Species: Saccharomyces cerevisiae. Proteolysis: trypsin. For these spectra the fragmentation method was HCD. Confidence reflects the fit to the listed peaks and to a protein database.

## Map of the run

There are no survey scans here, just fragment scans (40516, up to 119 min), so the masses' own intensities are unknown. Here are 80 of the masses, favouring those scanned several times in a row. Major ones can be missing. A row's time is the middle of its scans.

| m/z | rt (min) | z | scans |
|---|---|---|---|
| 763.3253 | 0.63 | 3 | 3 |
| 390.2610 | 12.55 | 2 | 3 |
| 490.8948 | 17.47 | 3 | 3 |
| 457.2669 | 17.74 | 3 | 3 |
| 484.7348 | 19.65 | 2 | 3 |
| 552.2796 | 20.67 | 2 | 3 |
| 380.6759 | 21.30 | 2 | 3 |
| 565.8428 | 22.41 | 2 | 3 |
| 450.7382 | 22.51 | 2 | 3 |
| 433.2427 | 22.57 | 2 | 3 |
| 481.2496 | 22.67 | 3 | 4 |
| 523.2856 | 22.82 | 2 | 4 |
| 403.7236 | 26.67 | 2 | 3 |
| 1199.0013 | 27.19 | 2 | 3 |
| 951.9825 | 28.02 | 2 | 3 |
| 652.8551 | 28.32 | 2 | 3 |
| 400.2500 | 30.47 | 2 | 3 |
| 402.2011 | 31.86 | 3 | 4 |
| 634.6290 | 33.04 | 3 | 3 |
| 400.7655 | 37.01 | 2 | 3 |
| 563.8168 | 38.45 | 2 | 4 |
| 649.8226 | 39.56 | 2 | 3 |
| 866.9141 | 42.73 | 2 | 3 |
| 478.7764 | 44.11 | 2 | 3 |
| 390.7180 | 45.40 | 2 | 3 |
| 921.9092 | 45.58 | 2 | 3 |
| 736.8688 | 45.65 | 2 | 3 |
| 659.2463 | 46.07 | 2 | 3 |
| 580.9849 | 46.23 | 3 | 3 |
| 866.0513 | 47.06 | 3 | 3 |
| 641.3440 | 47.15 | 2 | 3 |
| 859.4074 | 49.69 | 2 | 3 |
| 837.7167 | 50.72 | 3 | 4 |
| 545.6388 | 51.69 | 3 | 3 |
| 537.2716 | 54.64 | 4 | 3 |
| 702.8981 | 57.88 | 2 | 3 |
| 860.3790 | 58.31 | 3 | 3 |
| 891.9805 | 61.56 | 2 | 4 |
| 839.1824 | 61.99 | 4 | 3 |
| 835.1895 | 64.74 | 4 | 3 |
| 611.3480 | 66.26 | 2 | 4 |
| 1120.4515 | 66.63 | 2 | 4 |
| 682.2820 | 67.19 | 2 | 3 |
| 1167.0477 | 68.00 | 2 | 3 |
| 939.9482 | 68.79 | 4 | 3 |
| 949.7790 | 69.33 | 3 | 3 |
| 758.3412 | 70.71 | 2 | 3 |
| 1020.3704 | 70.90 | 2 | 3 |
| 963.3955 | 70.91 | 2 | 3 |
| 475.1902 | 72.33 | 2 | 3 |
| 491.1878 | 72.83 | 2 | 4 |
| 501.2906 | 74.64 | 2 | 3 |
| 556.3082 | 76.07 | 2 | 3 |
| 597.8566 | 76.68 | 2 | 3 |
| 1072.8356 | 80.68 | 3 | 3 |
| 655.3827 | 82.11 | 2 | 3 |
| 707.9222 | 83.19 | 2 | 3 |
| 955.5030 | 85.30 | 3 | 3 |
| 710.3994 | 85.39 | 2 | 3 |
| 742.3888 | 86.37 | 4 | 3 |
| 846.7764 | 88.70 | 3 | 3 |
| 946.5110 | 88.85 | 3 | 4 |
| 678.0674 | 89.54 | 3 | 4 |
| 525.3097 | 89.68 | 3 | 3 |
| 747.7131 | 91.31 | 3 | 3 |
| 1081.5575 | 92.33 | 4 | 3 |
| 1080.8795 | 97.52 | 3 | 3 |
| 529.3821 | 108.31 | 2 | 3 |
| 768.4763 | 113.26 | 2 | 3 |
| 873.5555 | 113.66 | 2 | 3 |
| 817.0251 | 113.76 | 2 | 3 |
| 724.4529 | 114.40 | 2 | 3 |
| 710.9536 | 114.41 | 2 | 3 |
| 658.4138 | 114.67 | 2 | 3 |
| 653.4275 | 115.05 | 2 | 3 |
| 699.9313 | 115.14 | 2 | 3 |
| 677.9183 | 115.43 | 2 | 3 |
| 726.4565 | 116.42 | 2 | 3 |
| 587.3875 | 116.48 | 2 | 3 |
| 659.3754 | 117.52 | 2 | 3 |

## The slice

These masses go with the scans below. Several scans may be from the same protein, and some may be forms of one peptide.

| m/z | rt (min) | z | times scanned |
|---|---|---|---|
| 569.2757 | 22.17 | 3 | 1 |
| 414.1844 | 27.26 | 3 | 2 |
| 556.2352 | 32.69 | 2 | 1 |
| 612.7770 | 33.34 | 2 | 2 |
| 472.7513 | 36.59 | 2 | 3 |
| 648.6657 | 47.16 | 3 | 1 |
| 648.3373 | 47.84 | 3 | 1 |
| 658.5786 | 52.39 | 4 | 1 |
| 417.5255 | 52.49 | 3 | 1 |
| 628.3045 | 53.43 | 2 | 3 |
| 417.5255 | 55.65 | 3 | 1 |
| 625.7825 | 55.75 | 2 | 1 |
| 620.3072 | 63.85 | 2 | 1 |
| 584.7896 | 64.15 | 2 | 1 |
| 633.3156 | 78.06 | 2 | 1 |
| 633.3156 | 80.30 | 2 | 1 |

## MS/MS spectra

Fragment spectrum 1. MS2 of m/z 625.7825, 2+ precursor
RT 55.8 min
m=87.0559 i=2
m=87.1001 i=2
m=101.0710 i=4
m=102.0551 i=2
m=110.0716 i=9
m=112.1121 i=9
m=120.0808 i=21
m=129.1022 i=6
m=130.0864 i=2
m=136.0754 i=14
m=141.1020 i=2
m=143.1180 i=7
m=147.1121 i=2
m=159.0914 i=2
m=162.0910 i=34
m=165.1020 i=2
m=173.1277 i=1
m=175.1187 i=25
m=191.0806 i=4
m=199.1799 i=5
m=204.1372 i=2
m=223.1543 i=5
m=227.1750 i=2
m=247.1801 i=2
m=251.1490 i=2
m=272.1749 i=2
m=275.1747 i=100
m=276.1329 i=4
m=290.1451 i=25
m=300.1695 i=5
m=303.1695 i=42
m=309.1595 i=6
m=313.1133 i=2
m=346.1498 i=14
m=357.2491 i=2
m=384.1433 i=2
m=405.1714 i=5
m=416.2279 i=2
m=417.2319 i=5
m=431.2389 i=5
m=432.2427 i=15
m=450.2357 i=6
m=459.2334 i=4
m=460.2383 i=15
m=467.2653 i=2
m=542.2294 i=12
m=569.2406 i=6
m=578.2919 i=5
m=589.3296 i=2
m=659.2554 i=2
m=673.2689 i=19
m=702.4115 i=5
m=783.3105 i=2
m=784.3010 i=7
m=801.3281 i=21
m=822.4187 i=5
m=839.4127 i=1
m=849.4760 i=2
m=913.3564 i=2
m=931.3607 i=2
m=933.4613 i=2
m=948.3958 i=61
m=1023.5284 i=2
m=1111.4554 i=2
What each peak is:
mz,ion
175.12,y1
290.15,y2
405.17,y3
542.23,y4
673.27,y5
801.33,y6
948.40,y7
1111.46,y8
303.17,b2
450.24,b3
578.29,b4
783.31,y6-H2O
784.30,y6-NH3
931.36,y7-NH3
112.11,a1
275.17,a2
276.13,int(FQ)
101.07,imm Q
110.07,imm H
120.08,imm F
136.08,imm Y
Top hit: [Delta:H(2)C(2)]-LYFQMHDDR
Match confidence: favoured
From: N-terminal acetyltransferase A complex subunit NAT1 (NAT1, P12945), if the peptide is right

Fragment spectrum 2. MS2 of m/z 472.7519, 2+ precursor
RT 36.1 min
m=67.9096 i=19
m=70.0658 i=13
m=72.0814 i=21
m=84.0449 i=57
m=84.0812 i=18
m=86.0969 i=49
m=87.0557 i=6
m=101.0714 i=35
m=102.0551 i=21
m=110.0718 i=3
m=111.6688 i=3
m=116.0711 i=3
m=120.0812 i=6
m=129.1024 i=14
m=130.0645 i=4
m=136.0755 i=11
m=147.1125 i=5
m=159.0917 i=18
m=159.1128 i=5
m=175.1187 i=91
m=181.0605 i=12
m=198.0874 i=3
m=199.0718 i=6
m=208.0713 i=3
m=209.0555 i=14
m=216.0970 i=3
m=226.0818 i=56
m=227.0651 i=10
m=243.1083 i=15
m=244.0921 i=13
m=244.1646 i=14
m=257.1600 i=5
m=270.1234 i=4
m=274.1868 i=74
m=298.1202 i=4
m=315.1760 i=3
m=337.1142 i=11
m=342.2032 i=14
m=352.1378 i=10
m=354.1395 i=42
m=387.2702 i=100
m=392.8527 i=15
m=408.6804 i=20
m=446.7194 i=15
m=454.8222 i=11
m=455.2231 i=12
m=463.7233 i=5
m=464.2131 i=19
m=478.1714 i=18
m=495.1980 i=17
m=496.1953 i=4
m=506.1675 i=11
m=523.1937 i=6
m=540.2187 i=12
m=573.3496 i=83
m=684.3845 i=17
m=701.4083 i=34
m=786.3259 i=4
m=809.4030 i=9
What each peak is:
mz,ion
175.12,y1
274.19,y2
387.27,y3
573.35,y4
701.41,y5
244.09,b2
257.16,y2-NH3
684.38,y5-NH3
226.08,b2-H2O
227.07,b2-NH3
354.14,b3-H2O
540.22,b4-H2O
102.06,a1
216.10,a2
243.11,int(NQ)
72.08,imm V
84.04,imm E-H2O
86.10,imm L/I
87.06,imm N
101.07,imm Q
159.09,imm W
Top hit: ENQWLVR
Match confidence: secure
From: N-terminal acetyltransferase A complex subunit NAT1 (NAT1, P12945)

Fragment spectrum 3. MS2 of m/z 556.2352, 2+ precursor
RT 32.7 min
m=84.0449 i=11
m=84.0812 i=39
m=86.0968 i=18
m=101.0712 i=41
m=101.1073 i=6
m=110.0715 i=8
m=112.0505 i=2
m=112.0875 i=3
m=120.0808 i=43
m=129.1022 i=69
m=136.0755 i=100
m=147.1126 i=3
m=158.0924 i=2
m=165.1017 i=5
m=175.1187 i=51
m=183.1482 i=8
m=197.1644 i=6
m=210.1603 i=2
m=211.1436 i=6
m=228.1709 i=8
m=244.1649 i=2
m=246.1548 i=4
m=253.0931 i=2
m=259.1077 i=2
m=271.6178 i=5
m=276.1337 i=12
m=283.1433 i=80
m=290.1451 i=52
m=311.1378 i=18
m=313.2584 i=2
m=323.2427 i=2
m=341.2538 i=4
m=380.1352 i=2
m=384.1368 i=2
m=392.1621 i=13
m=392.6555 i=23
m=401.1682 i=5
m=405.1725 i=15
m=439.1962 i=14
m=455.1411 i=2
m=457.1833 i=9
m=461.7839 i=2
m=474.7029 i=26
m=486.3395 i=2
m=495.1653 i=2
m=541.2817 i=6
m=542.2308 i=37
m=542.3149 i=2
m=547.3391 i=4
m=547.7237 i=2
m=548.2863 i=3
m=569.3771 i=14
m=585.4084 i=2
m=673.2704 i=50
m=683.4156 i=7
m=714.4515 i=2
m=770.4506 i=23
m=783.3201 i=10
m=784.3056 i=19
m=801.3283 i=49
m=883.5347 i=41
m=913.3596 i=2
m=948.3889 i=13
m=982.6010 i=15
What each peak is:
mz,ion
175.12,y1
290.15,y2
405.17,y3
542.23,y4
271.62,y4++
673.27,y5
801.33,y6
401.17,y6++
948.39,y7
474.70,y7++
311.14,b2
439.20,b3
158.09,y1-NH3
783.32,y6-H2O
784.31,y6-NH3
392.16,y6-H2O++
392.66,y6-NH3++
283.14,a2
547.72,precursor-NH3++
253.09,int(HD)
276.13,int(FQ)
84.04,imm Q-NH3
101.07,imm Q
110.07,imm H
112.09,imm R-NH3
120.08,imm F
136.08,imm Y
Top hit: YFQMHDDR
Match confidence: secure
From: N-terminal acetyltransferase A complex subunit NAT1 (NAT1, P12945)

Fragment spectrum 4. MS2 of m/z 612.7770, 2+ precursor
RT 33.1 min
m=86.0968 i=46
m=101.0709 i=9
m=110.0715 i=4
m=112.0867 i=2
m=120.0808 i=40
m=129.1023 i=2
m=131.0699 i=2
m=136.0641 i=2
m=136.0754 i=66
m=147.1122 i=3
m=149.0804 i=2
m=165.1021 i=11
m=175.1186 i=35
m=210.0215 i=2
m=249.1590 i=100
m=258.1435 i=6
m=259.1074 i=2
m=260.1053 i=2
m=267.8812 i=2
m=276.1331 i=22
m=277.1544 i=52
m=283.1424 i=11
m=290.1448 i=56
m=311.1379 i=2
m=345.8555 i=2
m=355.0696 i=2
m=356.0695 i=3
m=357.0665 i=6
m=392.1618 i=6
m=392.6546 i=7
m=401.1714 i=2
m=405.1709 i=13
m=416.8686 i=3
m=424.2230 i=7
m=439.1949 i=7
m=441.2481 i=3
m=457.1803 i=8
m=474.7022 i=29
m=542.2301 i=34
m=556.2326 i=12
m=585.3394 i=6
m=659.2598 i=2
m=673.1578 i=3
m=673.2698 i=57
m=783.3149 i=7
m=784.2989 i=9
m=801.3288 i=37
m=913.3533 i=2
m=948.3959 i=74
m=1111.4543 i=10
Relative to scan 3, the neutral mass is about 113.08 Da heavier. Shared peaks include scan 3's y2, y3, y4, y5, y6, y6++, y7 and y7++. Shifted by that mass: scan 3's b2 to 424.22 (b3 here).
What each peak is:
mz,ion
175.12,y1
290.14,y2
405.17,y3
542.23,y4
673.27,y5
801.33,y6
401.17,y6++
948.40,y7
474.70,y7++
1111.45,y8
556.23,y8++
277.15,b2
424.22,b3
783.31,y6-H2O
784.30,y6-NH3
392.16,y6-H2O++
392.65,y6-NH3++
249.16,a2
260.11,int(QM)
276.13,int(FQ)
283.14,int(YF-CO)
311.14,int(YF)
439.19,int(YFQ)
86.10,imm L/I
101.07,imm Q
110.07,imm H
112.09,imm R-NH3
120.08,imm F
136.08,imm Y
Top hit: LYFQMHDDR
Match confidence: secure
From: N-terminal acetyltransferase A complex subunit NAT1 (NAT1, P12945)

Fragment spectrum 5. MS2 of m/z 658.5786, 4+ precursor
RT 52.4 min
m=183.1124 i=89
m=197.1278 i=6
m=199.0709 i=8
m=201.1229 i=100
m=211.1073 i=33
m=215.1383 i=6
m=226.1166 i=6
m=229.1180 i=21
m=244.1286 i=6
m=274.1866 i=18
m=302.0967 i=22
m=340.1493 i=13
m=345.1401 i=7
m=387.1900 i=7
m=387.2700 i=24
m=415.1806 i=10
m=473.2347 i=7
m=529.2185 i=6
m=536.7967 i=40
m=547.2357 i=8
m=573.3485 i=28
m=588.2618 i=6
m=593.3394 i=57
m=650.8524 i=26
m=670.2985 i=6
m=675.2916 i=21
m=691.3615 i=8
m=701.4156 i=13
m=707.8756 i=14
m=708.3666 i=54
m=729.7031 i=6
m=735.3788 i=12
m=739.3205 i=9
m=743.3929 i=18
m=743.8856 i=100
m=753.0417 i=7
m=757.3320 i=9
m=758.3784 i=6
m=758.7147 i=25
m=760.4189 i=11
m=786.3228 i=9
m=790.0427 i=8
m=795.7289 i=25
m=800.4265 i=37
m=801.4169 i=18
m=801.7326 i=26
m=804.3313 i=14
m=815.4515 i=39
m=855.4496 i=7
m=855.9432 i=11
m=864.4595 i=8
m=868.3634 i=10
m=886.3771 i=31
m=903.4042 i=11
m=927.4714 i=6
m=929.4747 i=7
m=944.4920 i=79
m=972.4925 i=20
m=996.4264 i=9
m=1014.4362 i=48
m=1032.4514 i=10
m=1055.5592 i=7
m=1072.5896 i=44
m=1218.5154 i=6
Compared with scan 2, this peptide measures about 1686.80 Da heavier. Shared peaks include that scan's y2, y3 and y4.
What each peak is:
mz,ion
274.19,y2
387.27,y3
573.35,y4
815.45,y6
944.49,y7
1072.59,y8
536.80,y8++
593.34,y9++
650.85,y10++
708.37,y11++
743.89,y12++
800.43,y13++
864.46,y14++
972.49,y16++
691.36,y17+++
729.70,y18+++
758.71,y19+++
801.73,y20+++
229.12,b2
1032.45,b9
927.47,y7-NH3
1055.56,y8-NH3
855.45,y14-H2O++
855.94,y14-NH3++
211.11,b2-H2O
340.15,b3-H2O
670.30,b6-H2O
757.33,b7-H2O
886.38,b8-H2O
1014.44,b9-H2O
201.12,a2
244.13,int(DK)
302.10,int(AN[Deamidated]D)
345.14,int(SEQ)
415.18,int(IAN[Deamidated]D)
473.23,int(KSEQ)
Top hit: EVESDKSEQIAN[Deamidated]DIKENQWLVR
Match confidence: probable
From: N-terminal acetyltransferase A complex subunit NAT1 (NAT1, P12945)

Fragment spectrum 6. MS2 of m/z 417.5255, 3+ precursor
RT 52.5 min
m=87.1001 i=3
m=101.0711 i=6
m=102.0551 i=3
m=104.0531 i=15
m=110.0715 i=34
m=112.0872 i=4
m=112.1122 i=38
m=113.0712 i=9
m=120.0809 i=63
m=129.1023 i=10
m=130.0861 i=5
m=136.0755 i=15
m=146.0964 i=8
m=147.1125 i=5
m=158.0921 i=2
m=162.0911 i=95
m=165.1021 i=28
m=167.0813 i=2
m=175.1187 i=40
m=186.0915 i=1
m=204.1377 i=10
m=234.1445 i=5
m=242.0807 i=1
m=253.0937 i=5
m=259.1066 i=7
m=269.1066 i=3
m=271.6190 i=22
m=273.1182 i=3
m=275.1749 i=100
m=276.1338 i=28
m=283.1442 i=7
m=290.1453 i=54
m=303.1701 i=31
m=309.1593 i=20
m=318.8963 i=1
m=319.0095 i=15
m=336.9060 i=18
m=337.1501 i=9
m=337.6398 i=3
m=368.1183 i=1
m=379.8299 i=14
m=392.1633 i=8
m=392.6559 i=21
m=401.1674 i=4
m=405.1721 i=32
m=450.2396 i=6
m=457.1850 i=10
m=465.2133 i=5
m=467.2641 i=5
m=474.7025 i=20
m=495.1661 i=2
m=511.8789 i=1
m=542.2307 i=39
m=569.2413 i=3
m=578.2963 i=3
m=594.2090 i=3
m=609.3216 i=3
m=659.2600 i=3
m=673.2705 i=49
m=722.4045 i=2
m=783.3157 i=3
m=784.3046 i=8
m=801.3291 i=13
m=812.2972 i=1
Relative to scan 4, the neutral mass is about 26.02 Da heavier. Shared peaks include scan 4's y1, y2, y3, y4, y5, y6, y6++ and y7++. Moved by the same mass: that scan's b2 to 303.17, b3 to 450.24.
What each peak is:
mz,ion
175.12,y1
290.15,y2
405.17,y3
542.23,y4
271.62,y4++
673.27,y5
801.33,y6
401.17,y6++
474.70,y7++
303.17,b2
450.24,b3
578.30,b4
158.09,y1-NH3
273.12,y2-NH3
783.32,y6-H2O
784.30,y6-NH3
392.16,y6-H2O++
392.66,y6-NH3++
112.11,a1
275.17,a2
253.09,int(HD)
269.11,int(MH)
276.13,int(FQ)
368.12,int(HDD)
101.07,imm Q
104.05,imm M
110.07,imm H
112.09,imm R-NH3
120.08,imm F
136.08,imm Y
Top hit: [Delta:H(2)C(2)]-LYFQMHDDR
Match confidence: favoured
From: N-terminal acetyltransferase A complex subunit NAT1 (NAT1, P12945), if the peptide is right

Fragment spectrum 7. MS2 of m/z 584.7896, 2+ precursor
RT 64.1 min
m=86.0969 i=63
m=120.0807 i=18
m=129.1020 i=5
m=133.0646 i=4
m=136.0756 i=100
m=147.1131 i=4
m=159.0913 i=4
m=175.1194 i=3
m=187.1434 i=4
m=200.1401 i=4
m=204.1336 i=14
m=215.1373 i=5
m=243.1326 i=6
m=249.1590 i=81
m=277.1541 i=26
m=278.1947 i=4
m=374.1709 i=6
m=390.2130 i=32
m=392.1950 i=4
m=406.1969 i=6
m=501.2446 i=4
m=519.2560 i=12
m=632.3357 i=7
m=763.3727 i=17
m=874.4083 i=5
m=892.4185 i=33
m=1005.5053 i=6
What each peak is:
mz,ion
147.11,y1
204.13,y2
390.21,y3
519.26,y4
632.34,y5
763.37,y6
892.42,y7
1005.51,y8
277.15,b2
406.20,b3
129.10,y1-H2O
501.24,y4-H2O
874.41,y7-H2O
249.16,a2
215.14,int(LE-CO)
243.13,int(LE)
374.17,int(LEM)
86.10,imm L/I
136.08,imm Y
159.09,imm W
Top hit: YLEMLEWGK
Match confidence: secure
From: N-terminal acetyltransferase A complex subunit NAT1 (NAT1, P12945)

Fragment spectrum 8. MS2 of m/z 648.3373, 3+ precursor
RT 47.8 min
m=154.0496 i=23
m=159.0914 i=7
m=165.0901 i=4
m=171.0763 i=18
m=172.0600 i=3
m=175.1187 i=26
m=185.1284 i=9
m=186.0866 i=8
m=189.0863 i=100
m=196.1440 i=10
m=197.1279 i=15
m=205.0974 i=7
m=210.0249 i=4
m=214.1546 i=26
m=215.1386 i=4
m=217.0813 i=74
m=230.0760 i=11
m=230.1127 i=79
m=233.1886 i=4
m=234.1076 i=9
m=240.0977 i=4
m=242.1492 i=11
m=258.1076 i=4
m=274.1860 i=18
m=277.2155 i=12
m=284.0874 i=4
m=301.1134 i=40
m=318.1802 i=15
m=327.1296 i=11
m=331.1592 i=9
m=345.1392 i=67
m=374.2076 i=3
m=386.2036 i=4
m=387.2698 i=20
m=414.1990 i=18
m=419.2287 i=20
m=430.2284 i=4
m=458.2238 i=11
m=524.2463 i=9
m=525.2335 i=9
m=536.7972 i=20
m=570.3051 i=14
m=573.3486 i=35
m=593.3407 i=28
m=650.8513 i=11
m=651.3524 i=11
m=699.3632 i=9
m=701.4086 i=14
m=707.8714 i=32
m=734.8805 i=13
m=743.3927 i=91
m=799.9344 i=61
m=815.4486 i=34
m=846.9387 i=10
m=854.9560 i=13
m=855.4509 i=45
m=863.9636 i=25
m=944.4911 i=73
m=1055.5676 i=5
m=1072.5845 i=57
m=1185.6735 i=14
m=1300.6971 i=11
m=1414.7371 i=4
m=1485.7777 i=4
Relative to scan 2, this peptide measures about 998.50 Da heavier. Recurring here: scan 2's y1, y2, y3, y4 and y5.
What each peak is:
mz,ion
175.12,y1
274.19,y2
387.27,y3
573.35,y4
701.41,y5
815.45,y6
944.49,y7
1072.58,y8
536.80,y8++
1185.67,y9
593.34,y9++
1300.70,y10
650.85,y10++
1414.74,y11
707.87,y11++
1485.78,y12
743.39,y12++
799.93,y13++
863.96,y14++
217.08,b2
345.14,b3
458.22,b4
1055.57,y8-NH3
699.36,y11-NH3++
734.88,y12-NH3++
854.96,y14-H2O++
855.45,y14-NH3++
327.13,b3-H2O
189.09,a2
430.23,a4
185.13,int(IA)
186.09,int(AN)
214.15,int(QI-CO)
230.08,int(ND)
230.11,int(EQ-CO)
240.10,int(EQ-H2O)
242.15,int(QI)
258.11,int(EQ)
301.11,int(AND)
414.20,int(IAND)
159.09,imm W
651.35,y10++ isotope
Top hit: SEQIANDIKENQWLVR
Match confidence: secure
From: N-terminal acetyltransferase A complex subunit NAT1 (NAT1, P12945)

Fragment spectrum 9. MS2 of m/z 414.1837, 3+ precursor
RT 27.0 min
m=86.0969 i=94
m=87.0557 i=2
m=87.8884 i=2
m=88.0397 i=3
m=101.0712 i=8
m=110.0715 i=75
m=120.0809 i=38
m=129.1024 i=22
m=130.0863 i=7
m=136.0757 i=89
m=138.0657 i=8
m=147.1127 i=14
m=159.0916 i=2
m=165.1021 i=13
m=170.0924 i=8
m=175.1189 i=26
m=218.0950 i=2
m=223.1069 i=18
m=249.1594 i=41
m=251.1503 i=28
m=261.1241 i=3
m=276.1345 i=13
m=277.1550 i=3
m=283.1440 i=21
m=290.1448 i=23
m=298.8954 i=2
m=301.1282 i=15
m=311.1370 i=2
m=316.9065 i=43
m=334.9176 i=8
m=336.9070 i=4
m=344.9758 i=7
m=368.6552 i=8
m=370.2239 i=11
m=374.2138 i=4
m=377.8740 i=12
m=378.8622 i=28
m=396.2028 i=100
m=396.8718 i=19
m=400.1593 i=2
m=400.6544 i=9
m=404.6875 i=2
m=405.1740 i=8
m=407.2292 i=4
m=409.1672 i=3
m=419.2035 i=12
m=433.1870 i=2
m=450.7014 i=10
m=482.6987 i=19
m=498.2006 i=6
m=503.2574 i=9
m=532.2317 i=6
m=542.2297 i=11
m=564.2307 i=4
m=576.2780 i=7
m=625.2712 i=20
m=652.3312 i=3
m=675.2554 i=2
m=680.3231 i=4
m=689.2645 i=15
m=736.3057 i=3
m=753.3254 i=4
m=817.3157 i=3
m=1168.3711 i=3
Against scan 4, the neutral mass is about 15.99 Da heavier. Shared peaks include that scan's b2, y1, y2, y3 and y4. Moved by the same mass, divided by the ion's charge: scan 4's y5 to 689.26, y6 to 817.32, y6++ to 409.17, y7++ to 482.70, y8++ to 564.23.
What each peak is:
mz,ion
175.12,y1
290.14,y2
405.17,y3
542.23,y4
689.26,y5
817.32,y6
409.17,y6++
482.70,y7++
564.23,y8++
277.16,b2
625.27,y5-CH4SO
753.33,y6-CH4SO
400.16,y6-H2O++
400.65,y6-NH3++
450.70,y7-CH4SO++
532.23,y8-CH4SO++
249.16,a2
276.13,int(FQ)
283.14,int(YF-CO)
311.14,int(YF)
86.10,imm L/I
88.04,imm D
101.07,imm Q
110.07,imm H
120.08,imm F
136.08,imm Y
Top hit: LYFQM[Oxidation]HDDR
Match confidence: secure
From: N-terminal acetyltransferase A complex subunit NAT1 (NAT1, P12945)

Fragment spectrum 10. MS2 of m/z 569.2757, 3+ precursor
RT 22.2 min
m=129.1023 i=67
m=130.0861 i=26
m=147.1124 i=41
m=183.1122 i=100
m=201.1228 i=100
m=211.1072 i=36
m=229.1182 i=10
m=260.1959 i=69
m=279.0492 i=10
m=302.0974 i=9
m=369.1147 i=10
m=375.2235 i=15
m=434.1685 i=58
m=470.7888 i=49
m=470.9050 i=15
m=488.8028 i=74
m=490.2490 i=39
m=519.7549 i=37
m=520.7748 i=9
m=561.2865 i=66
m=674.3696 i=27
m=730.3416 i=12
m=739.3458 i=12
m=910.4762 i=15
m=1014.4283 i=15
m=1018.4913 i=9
What each peak is:
mz,ion
147.11,y1
260.20,y2
375.22,y3
490.25,y4
561.29,y5
674.37,y6
739.35,y13++
229.12,b2
129.10,y1-H2O
130.09,y1-NH3
730.34,y13-H2O++
211.11,b2-H2O
1014.43,b9-H2O
201.12,a2
302.10,int(AN[Deamidated]D)
Top hit: EVESDKSEQIAN[Deamidated]DIK
Match confidence: secure
From: N-terminal acetyltransferase A complex subunit NAT1 (NAT1, P12945)

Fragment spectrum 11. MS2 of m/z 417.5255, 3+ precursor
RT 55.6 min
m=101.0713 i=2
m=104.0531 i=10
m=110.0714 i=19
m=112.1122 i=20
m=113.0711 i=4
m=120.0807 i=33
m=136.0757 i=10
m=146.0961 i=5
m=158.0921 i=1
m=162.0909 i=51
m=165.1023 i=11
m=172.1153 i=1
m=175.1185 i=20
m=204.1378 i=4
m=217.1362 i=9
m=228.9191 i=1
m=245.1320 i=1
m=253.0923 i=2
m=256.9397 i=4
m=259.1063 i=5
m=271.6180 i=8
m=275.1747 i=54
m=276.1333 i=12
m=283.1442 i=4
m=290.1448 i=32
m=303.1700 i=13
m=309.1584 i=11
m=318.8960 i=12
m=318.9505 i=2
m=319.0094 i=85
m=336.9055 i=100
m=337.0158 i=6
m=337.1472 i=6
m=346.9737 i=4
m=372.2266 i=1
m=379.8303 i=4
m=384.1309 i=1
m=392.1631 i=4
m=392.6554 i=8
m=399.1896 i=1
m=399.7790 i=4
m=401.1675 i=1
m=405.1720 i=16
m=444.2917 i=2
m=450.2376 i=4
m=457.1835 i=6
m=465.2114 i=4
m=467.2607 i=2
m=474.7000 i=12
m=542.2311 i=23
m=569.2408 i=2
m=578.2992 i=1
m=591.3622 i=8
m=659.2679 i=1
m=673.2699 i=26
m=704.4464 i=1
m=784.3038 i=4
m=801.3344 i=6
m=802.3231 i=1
Compared with scan 4, the neutral mass is about 26.02 Da heavier. The peaks in common include scan 4's y1, y2, y3, y4, y5, y6, y6++ and y7++. Moved by the same mass: scan 4's b2 to 303.17, b3 to 450.24.
What each peak is:
mz,ion
175.12,y1
290.14,y2
405.17,y3
542.23,y4
271.62,y4++
673.27,y5
801.33,y6
401.17,y6++
474.70,y7++
303.17,b2
450.24,b3
578.30,b4
158.09,y1-NH3
784.30,y6-NH3
392.16,y6-H2O++
392.66,y6-NH3++
112.11,a1
275.17,a2
253.09,int(HD)
276.13,int(FQ)
384.13,int(MHD)
101.07,imm Q
104.05,imm M
110.07,imm H
120.08,imm F
136.08,imm Y
Top hit: [Delta:H(2)C(2)]-LYFQMHDDR
Match confidence: favoured
From: N-terminal acetyltransferase A complex subunit NAT1 (NAT1, P12945), if the peptide is right

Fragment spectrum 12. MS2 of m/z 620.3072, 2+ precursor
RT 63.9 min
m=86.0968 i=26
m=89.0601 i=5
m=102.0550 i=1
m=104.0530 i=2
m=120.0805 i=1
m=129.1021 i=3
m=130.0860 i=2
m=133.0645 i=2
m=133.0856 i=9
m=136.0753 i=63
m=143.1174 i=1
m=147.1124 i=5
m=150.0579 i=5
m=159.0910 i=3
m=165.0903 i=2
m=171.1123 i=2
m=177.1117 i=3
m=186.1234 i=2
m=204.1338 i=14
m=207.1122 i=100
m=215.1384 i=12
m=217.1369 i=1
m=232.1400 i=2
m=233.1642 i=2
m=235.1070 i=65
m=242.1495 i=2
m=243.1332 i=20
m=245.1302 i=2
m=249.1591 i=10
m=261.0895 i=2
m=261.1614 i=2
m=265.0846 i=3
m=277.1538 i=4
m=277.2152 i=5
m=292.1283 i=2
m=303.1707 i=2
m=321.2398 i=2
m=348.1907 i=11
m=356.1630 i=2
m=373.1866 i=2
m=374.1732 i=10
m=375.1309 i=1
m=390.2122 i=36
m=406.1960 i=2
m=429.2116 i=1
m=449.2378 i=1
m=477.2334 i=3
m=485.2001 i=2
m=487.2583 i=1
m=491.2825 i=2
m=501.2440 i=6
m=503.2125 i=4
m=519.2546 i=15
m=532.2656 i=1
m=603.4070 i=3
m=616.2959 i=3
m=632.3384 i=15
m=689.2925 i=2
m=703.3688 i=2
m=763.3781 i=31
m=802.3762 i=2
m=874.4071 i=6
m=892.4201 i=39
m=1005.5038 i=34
Against scan 7, this peptide measures about 71.04 Da heavier. Recurring here: scan 7's y1, y2, y3, y4, y5, y6, y7 and y8. Moved by the same mass: that scan's b2 to 348.19 (b3 here), b3 to 477.23 (b4 here).
What each peak is:
mz,ion
147.11,y1
204.13,y2
390.21,y3
519.25,y4
632.34,y5
763.38,y6
892.42,y7
1005.50,y8
235.11,b2
348.19,b3
477.23,b4
129.10,y1-H2O
130.09,y1-NH3
186.12,y2-H2O
373.19,y3-NH3
501.24,y4-H2O
874.41,y7-H2O
207.11,a2
449.24,a4
215.14,int(LE-CO)
217.14,int(ML-CO)
243.13,int(LE)
245.13,int(ML)
249.16,int(YL-CO)
261.09,int(EM)
277.15,int(YL)
356.16,int(LEM-H2O)
374.17,int(LEM)
406.20,int(YLE)
429.21,int(LEW)
487.26,int(LEML)
503.21,int(EMLE)
86.10,imm L/I
102.06,imm E
104.05,imm M
136.08,imm Y
159.09,imm W
Top hit: AYLEMLEWGK
Match confidence: secure
From: N-terminal acetyltransferase A complex subunit NAT1 (NAT1, P12945)

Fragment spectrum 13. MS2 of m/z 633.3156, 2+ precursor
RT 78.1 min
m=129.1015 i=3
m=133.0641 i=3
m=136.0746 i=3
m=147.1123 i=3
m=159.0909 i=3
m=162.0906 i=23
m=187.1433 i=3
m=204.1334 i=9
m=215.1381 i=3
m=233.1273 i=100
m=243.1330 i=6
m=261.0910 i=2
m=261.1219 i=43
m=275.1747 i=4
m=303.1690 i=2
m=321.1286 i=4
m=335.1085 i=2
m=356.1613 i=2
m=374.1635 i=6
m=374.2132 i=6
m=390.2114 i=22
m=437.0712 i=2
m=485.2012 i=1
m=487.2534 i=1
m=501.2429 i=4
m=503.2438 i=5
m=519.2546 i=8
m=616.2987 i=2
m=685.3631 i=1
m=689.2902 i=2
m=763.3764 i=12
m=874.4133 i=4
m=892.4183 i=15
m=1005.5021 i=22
Against scan 12, this peptide measures about 26.02 Da heavier. Shared peaks include that scan's y1, y2, y3, y4, y6, y7 and y8. Shifted by that mass: scan 12's b2 to 261.12, b4 to 503.24.
What each peak is:
mz,ion
147.11,y1
204.13,y2
390.21,y3
519.25,y4
763.38,y6
892.42,y7
1005.50,y8
261.12,b2
503.24,b4
129.10,y1-H2O
501.24,y4-H2O
874.41,y7-H2O
233.13,a2
215.14,int(LE-CO)
243.13,int(LE)
261.09,int(EM)
487.25,int(LEML)
136.07,imm Y
159.09,imm W
Top hit: [Delta:H(2)C(2)]-AYLEMLEWGK
Match confidence: probable
From: N-terminal acetyltransferase A complex subunit NAT1 (NAT1, P12945)

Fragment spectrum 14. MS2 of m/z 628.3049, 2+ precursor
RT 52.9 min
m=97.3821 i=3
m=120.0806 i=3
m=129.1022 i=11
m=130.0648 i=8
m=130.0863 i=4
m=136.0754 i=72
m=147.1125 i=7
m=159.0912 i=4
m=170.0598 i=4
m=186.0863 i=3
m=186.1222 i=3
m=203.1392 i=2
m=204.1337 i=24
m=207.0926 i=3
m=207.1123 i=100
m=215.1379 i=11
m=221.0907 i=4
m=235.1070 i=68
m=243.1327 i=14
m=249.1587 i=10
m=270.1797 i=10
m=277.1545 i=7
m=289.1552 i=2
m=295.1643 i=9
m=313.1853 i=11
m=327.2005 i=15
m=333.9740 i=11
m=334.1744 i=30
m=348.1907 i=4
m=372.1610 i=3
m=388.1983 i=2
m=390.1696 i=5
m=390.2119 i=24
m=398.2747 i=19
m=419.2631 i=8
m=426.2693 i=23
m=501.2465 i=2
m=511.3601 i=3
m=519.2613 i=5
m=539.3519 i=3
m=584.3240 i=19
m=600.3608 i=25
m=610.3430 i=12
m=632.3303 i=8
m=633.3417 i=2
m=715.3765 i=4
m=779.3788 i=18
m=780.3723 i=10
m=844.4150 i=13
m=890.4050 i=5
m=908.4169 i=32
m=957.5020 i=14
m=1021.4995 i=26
Compared with scan 12, this peptide measures about 16.00 Da heavier. The peaks in common include scan 12's b2, b3, y1, y2 and y3. Moved by the same mass: that scan's y6 to 779.38, y7 to 908.42, y8 to 1021.50.
What each peak is:
mz,ion
147.11,y1
204.13,y2
390.21,y3
779.38,y6
908.42,y7
1021.50,y8
235.11,b2
348.19,b3
129.10,y1-H2O
130.09,y1-NH3
186.12,y2-H2O
501.25,y4-H2O
715.38,y6-CH4SO
844.42,y7-CH4SO
890.41,y7-H2O
957.50,y8-CH4SO
207.11,a2
215.14,int(LE-CO)
243.13,int(LE)
249.16,int(YL-CO)
277.15,int(YL)
390.17,int(LEM[Oxidation])
136.08,imm Y
159.09,imm W
Top hit: AYLEM[Oxidation]LEWGK
Match confidence: secure
From: N-terminal acetyltransferase A complex subunit NAT1 (NAT1, P12945)

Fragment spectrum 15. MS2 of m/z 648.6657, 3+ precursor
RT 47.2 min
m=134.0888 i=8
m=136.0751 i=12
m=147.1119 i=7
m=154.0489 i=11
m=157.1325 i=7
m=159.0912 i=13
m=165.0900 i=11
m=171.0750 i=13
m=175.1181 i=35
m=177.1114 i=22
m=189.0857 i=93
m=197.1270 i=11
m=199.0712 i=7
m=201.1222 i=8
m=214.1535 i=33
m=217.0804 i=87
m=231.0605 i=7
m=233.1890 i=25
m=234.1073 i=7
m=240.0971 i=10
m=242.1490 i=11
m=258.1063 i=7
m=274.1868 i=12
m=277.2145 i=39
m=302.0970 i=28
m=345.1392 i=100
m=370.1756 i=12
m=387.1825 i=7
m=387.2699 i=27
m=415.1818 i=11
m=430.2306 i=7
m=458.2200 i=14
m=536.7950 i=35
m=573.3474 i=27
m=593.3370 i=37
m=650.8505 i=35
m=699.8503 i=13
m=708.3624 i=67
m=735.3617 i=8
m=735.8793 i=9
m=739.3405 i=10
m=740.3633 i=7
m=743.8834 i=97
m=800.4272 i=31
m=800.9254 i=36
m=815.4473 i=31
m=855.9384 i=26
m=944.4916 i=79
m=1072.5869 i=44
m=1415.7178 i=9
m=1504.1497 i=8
Against scan 8, this peptide measures about 0.99 Da heavier. Recurring here: scan 8's y3, y4, y6, y7, y8, y8++, y9++ and y10++. Shifted by that mass, divided by the ion's charge: that scan's y11 to 1415.72, y11++ to 708.36, y12++ to 743.88, y13++ to 800.43.
What each peak is:
mz,ion
175.12,y1
274.19,y2
387.27,y3
573.35,y4
815.45,y6
944.49,y7
1072.59,y8
536.80,y8++
593.34,y9++
650.85,y10++
1415.72,y11
708.36,y11++
743.88,y12++
800.43,y13++
217.08,b2
345.14,b3
458.22,b4
699.85,y11-NH3++
735.36,y12-NH3++
855.94,y14-NH3++
199.07,b2-H2O
189.09,a2
430.23,a4
214.15,int(QI-CO)
231.06,int(N[Deamidated]D)
240.10,int(EQ-H2O)
242.15,int(QI)
258.11,int(EQ)
302.10,int(AN[Deamidated]D)
415.18,int(IAN[Deamidated]D)
159.09,imm W
800.93,y13++ isotope
Top hit: SEQIAN[Deamidated]DIKENQWLVR
Match confidence: secure
From: N-terminal acetyltransferase A complex subunit NAT1 (NAT1, P12945)

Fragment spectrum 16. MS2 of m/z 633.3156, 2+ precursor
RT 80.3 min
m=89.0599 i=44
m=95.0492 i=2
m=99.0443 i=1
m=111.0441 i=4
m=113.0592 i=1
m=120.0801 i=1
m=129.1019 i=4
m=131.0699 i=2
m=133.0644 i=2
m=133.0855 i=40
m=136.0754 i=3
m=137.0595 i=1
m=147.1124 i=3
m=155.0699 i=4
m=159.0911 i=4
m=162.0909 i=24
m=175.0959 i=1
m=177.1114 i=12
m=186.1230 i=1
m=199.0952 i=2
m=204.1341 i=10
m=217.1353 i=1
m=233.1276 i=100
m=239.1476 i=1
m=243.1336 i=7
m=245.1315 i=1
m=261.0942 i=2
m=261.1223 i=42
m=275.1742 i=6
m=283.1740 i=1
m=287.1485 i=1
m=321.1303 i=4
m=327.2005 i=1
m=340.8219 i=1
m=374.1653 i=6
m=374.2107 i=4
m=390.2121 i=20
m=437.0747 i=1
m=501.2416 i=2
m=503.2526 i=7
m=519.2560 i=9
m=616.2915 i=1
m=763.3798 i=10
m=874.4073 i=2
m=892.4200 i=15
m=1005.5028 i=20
The same precursor as scan 13, but 2 min later. The peaks in common include that scan's b4, y1, y2, y3, y4, y6, y7 and y8.
What each peak is:
mz,ion
147.11,y1
204.13,y2
390.21,y3
519.26,y4
763.38,y6
892.42,y7
1005.50,y8
261.12,b2
374.21,b3
503.25,b4
129.10,y1-H2O
186.12,y2-H2O
501.24,y4-H2O
874.41,y7-H2O
233.13,a2
217.14,int(ML-CO)
243.13,int(LE)
245.13,int(ML)
136.08,imm Y
159.09,imm W
Top hit: [Delta:H(2)C(2)]-AYLEMLEWGK
Match confidence: probable
From: N-terminal acetyltransferase A complex subunit NAT1 (NAT1, P12945)

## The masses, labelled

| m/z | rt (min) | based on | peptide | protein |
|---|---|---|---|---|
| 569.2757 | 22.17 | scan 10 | EVESDKSEQIAN[Deamidated]DIK | NAT1 |
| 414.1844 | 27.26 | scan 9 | LYFQM[Oxidation]HDDR | NAT1 |
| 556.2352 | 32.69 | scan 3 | YFQMHDDR | NAT1 |
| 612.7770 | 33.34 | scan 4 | LYFQMHDDR | NAT1 |
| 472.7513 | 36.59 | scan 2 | ENQWLVR | NAT1 |
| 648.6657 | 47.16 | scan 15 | SEQIAN[Deamidated]DIKENQWLVR | NAT1 |
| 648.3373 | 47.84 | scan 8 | SEQIANDIKENQWLVR | NAT1 |
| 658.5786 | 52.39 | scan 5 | EVESDKSEQIAN[Deamidated]DIKENQWLVR | NAT1 |
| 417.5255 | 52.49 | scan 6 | [Delta:H(2)C(2)]-LYFQMHDDR (uncertain) | NAT1, if the peptide is right |
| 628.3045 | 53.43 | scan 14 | AYLEM[Oxidation]LEWGK | NAT1 |
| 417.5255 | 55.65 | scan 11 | [Delta:H(2)C(2)]-LYFQMHDDR (uncertain) | NAT1, if the peptide is right |
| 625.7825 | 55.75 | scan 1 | [Delta:H(2)C(2)]-LYFQMHDDR (uncertain) | NAT1, if the peptide is right |
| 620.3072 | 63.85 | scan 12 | AYLEMLEWGK | NAT1 |
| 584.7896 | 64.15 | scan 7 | YLEMLEWGK | NAT1 |
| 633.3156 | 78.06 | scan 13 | [Delta:H(2)C(2)]-AYLEMLEWGK | NAT1 |
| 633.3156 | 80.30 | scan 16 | [Delta:H(2)C(2)]-AYLEMLEWGK | NAT1 |

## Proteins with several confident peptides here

- Scans 2, 3, 4, 5, 7, 8, 9, 10, 12, 13, 14, 15 and 16: 8 peptides of N-terminal acetyltransferase A complex subunit NAT1 (NAT1, P12945). These scans cover residues 527-548, 587-596 and 614-622 of its 854 residues. Scans 1, 6 and 11 may belong here too.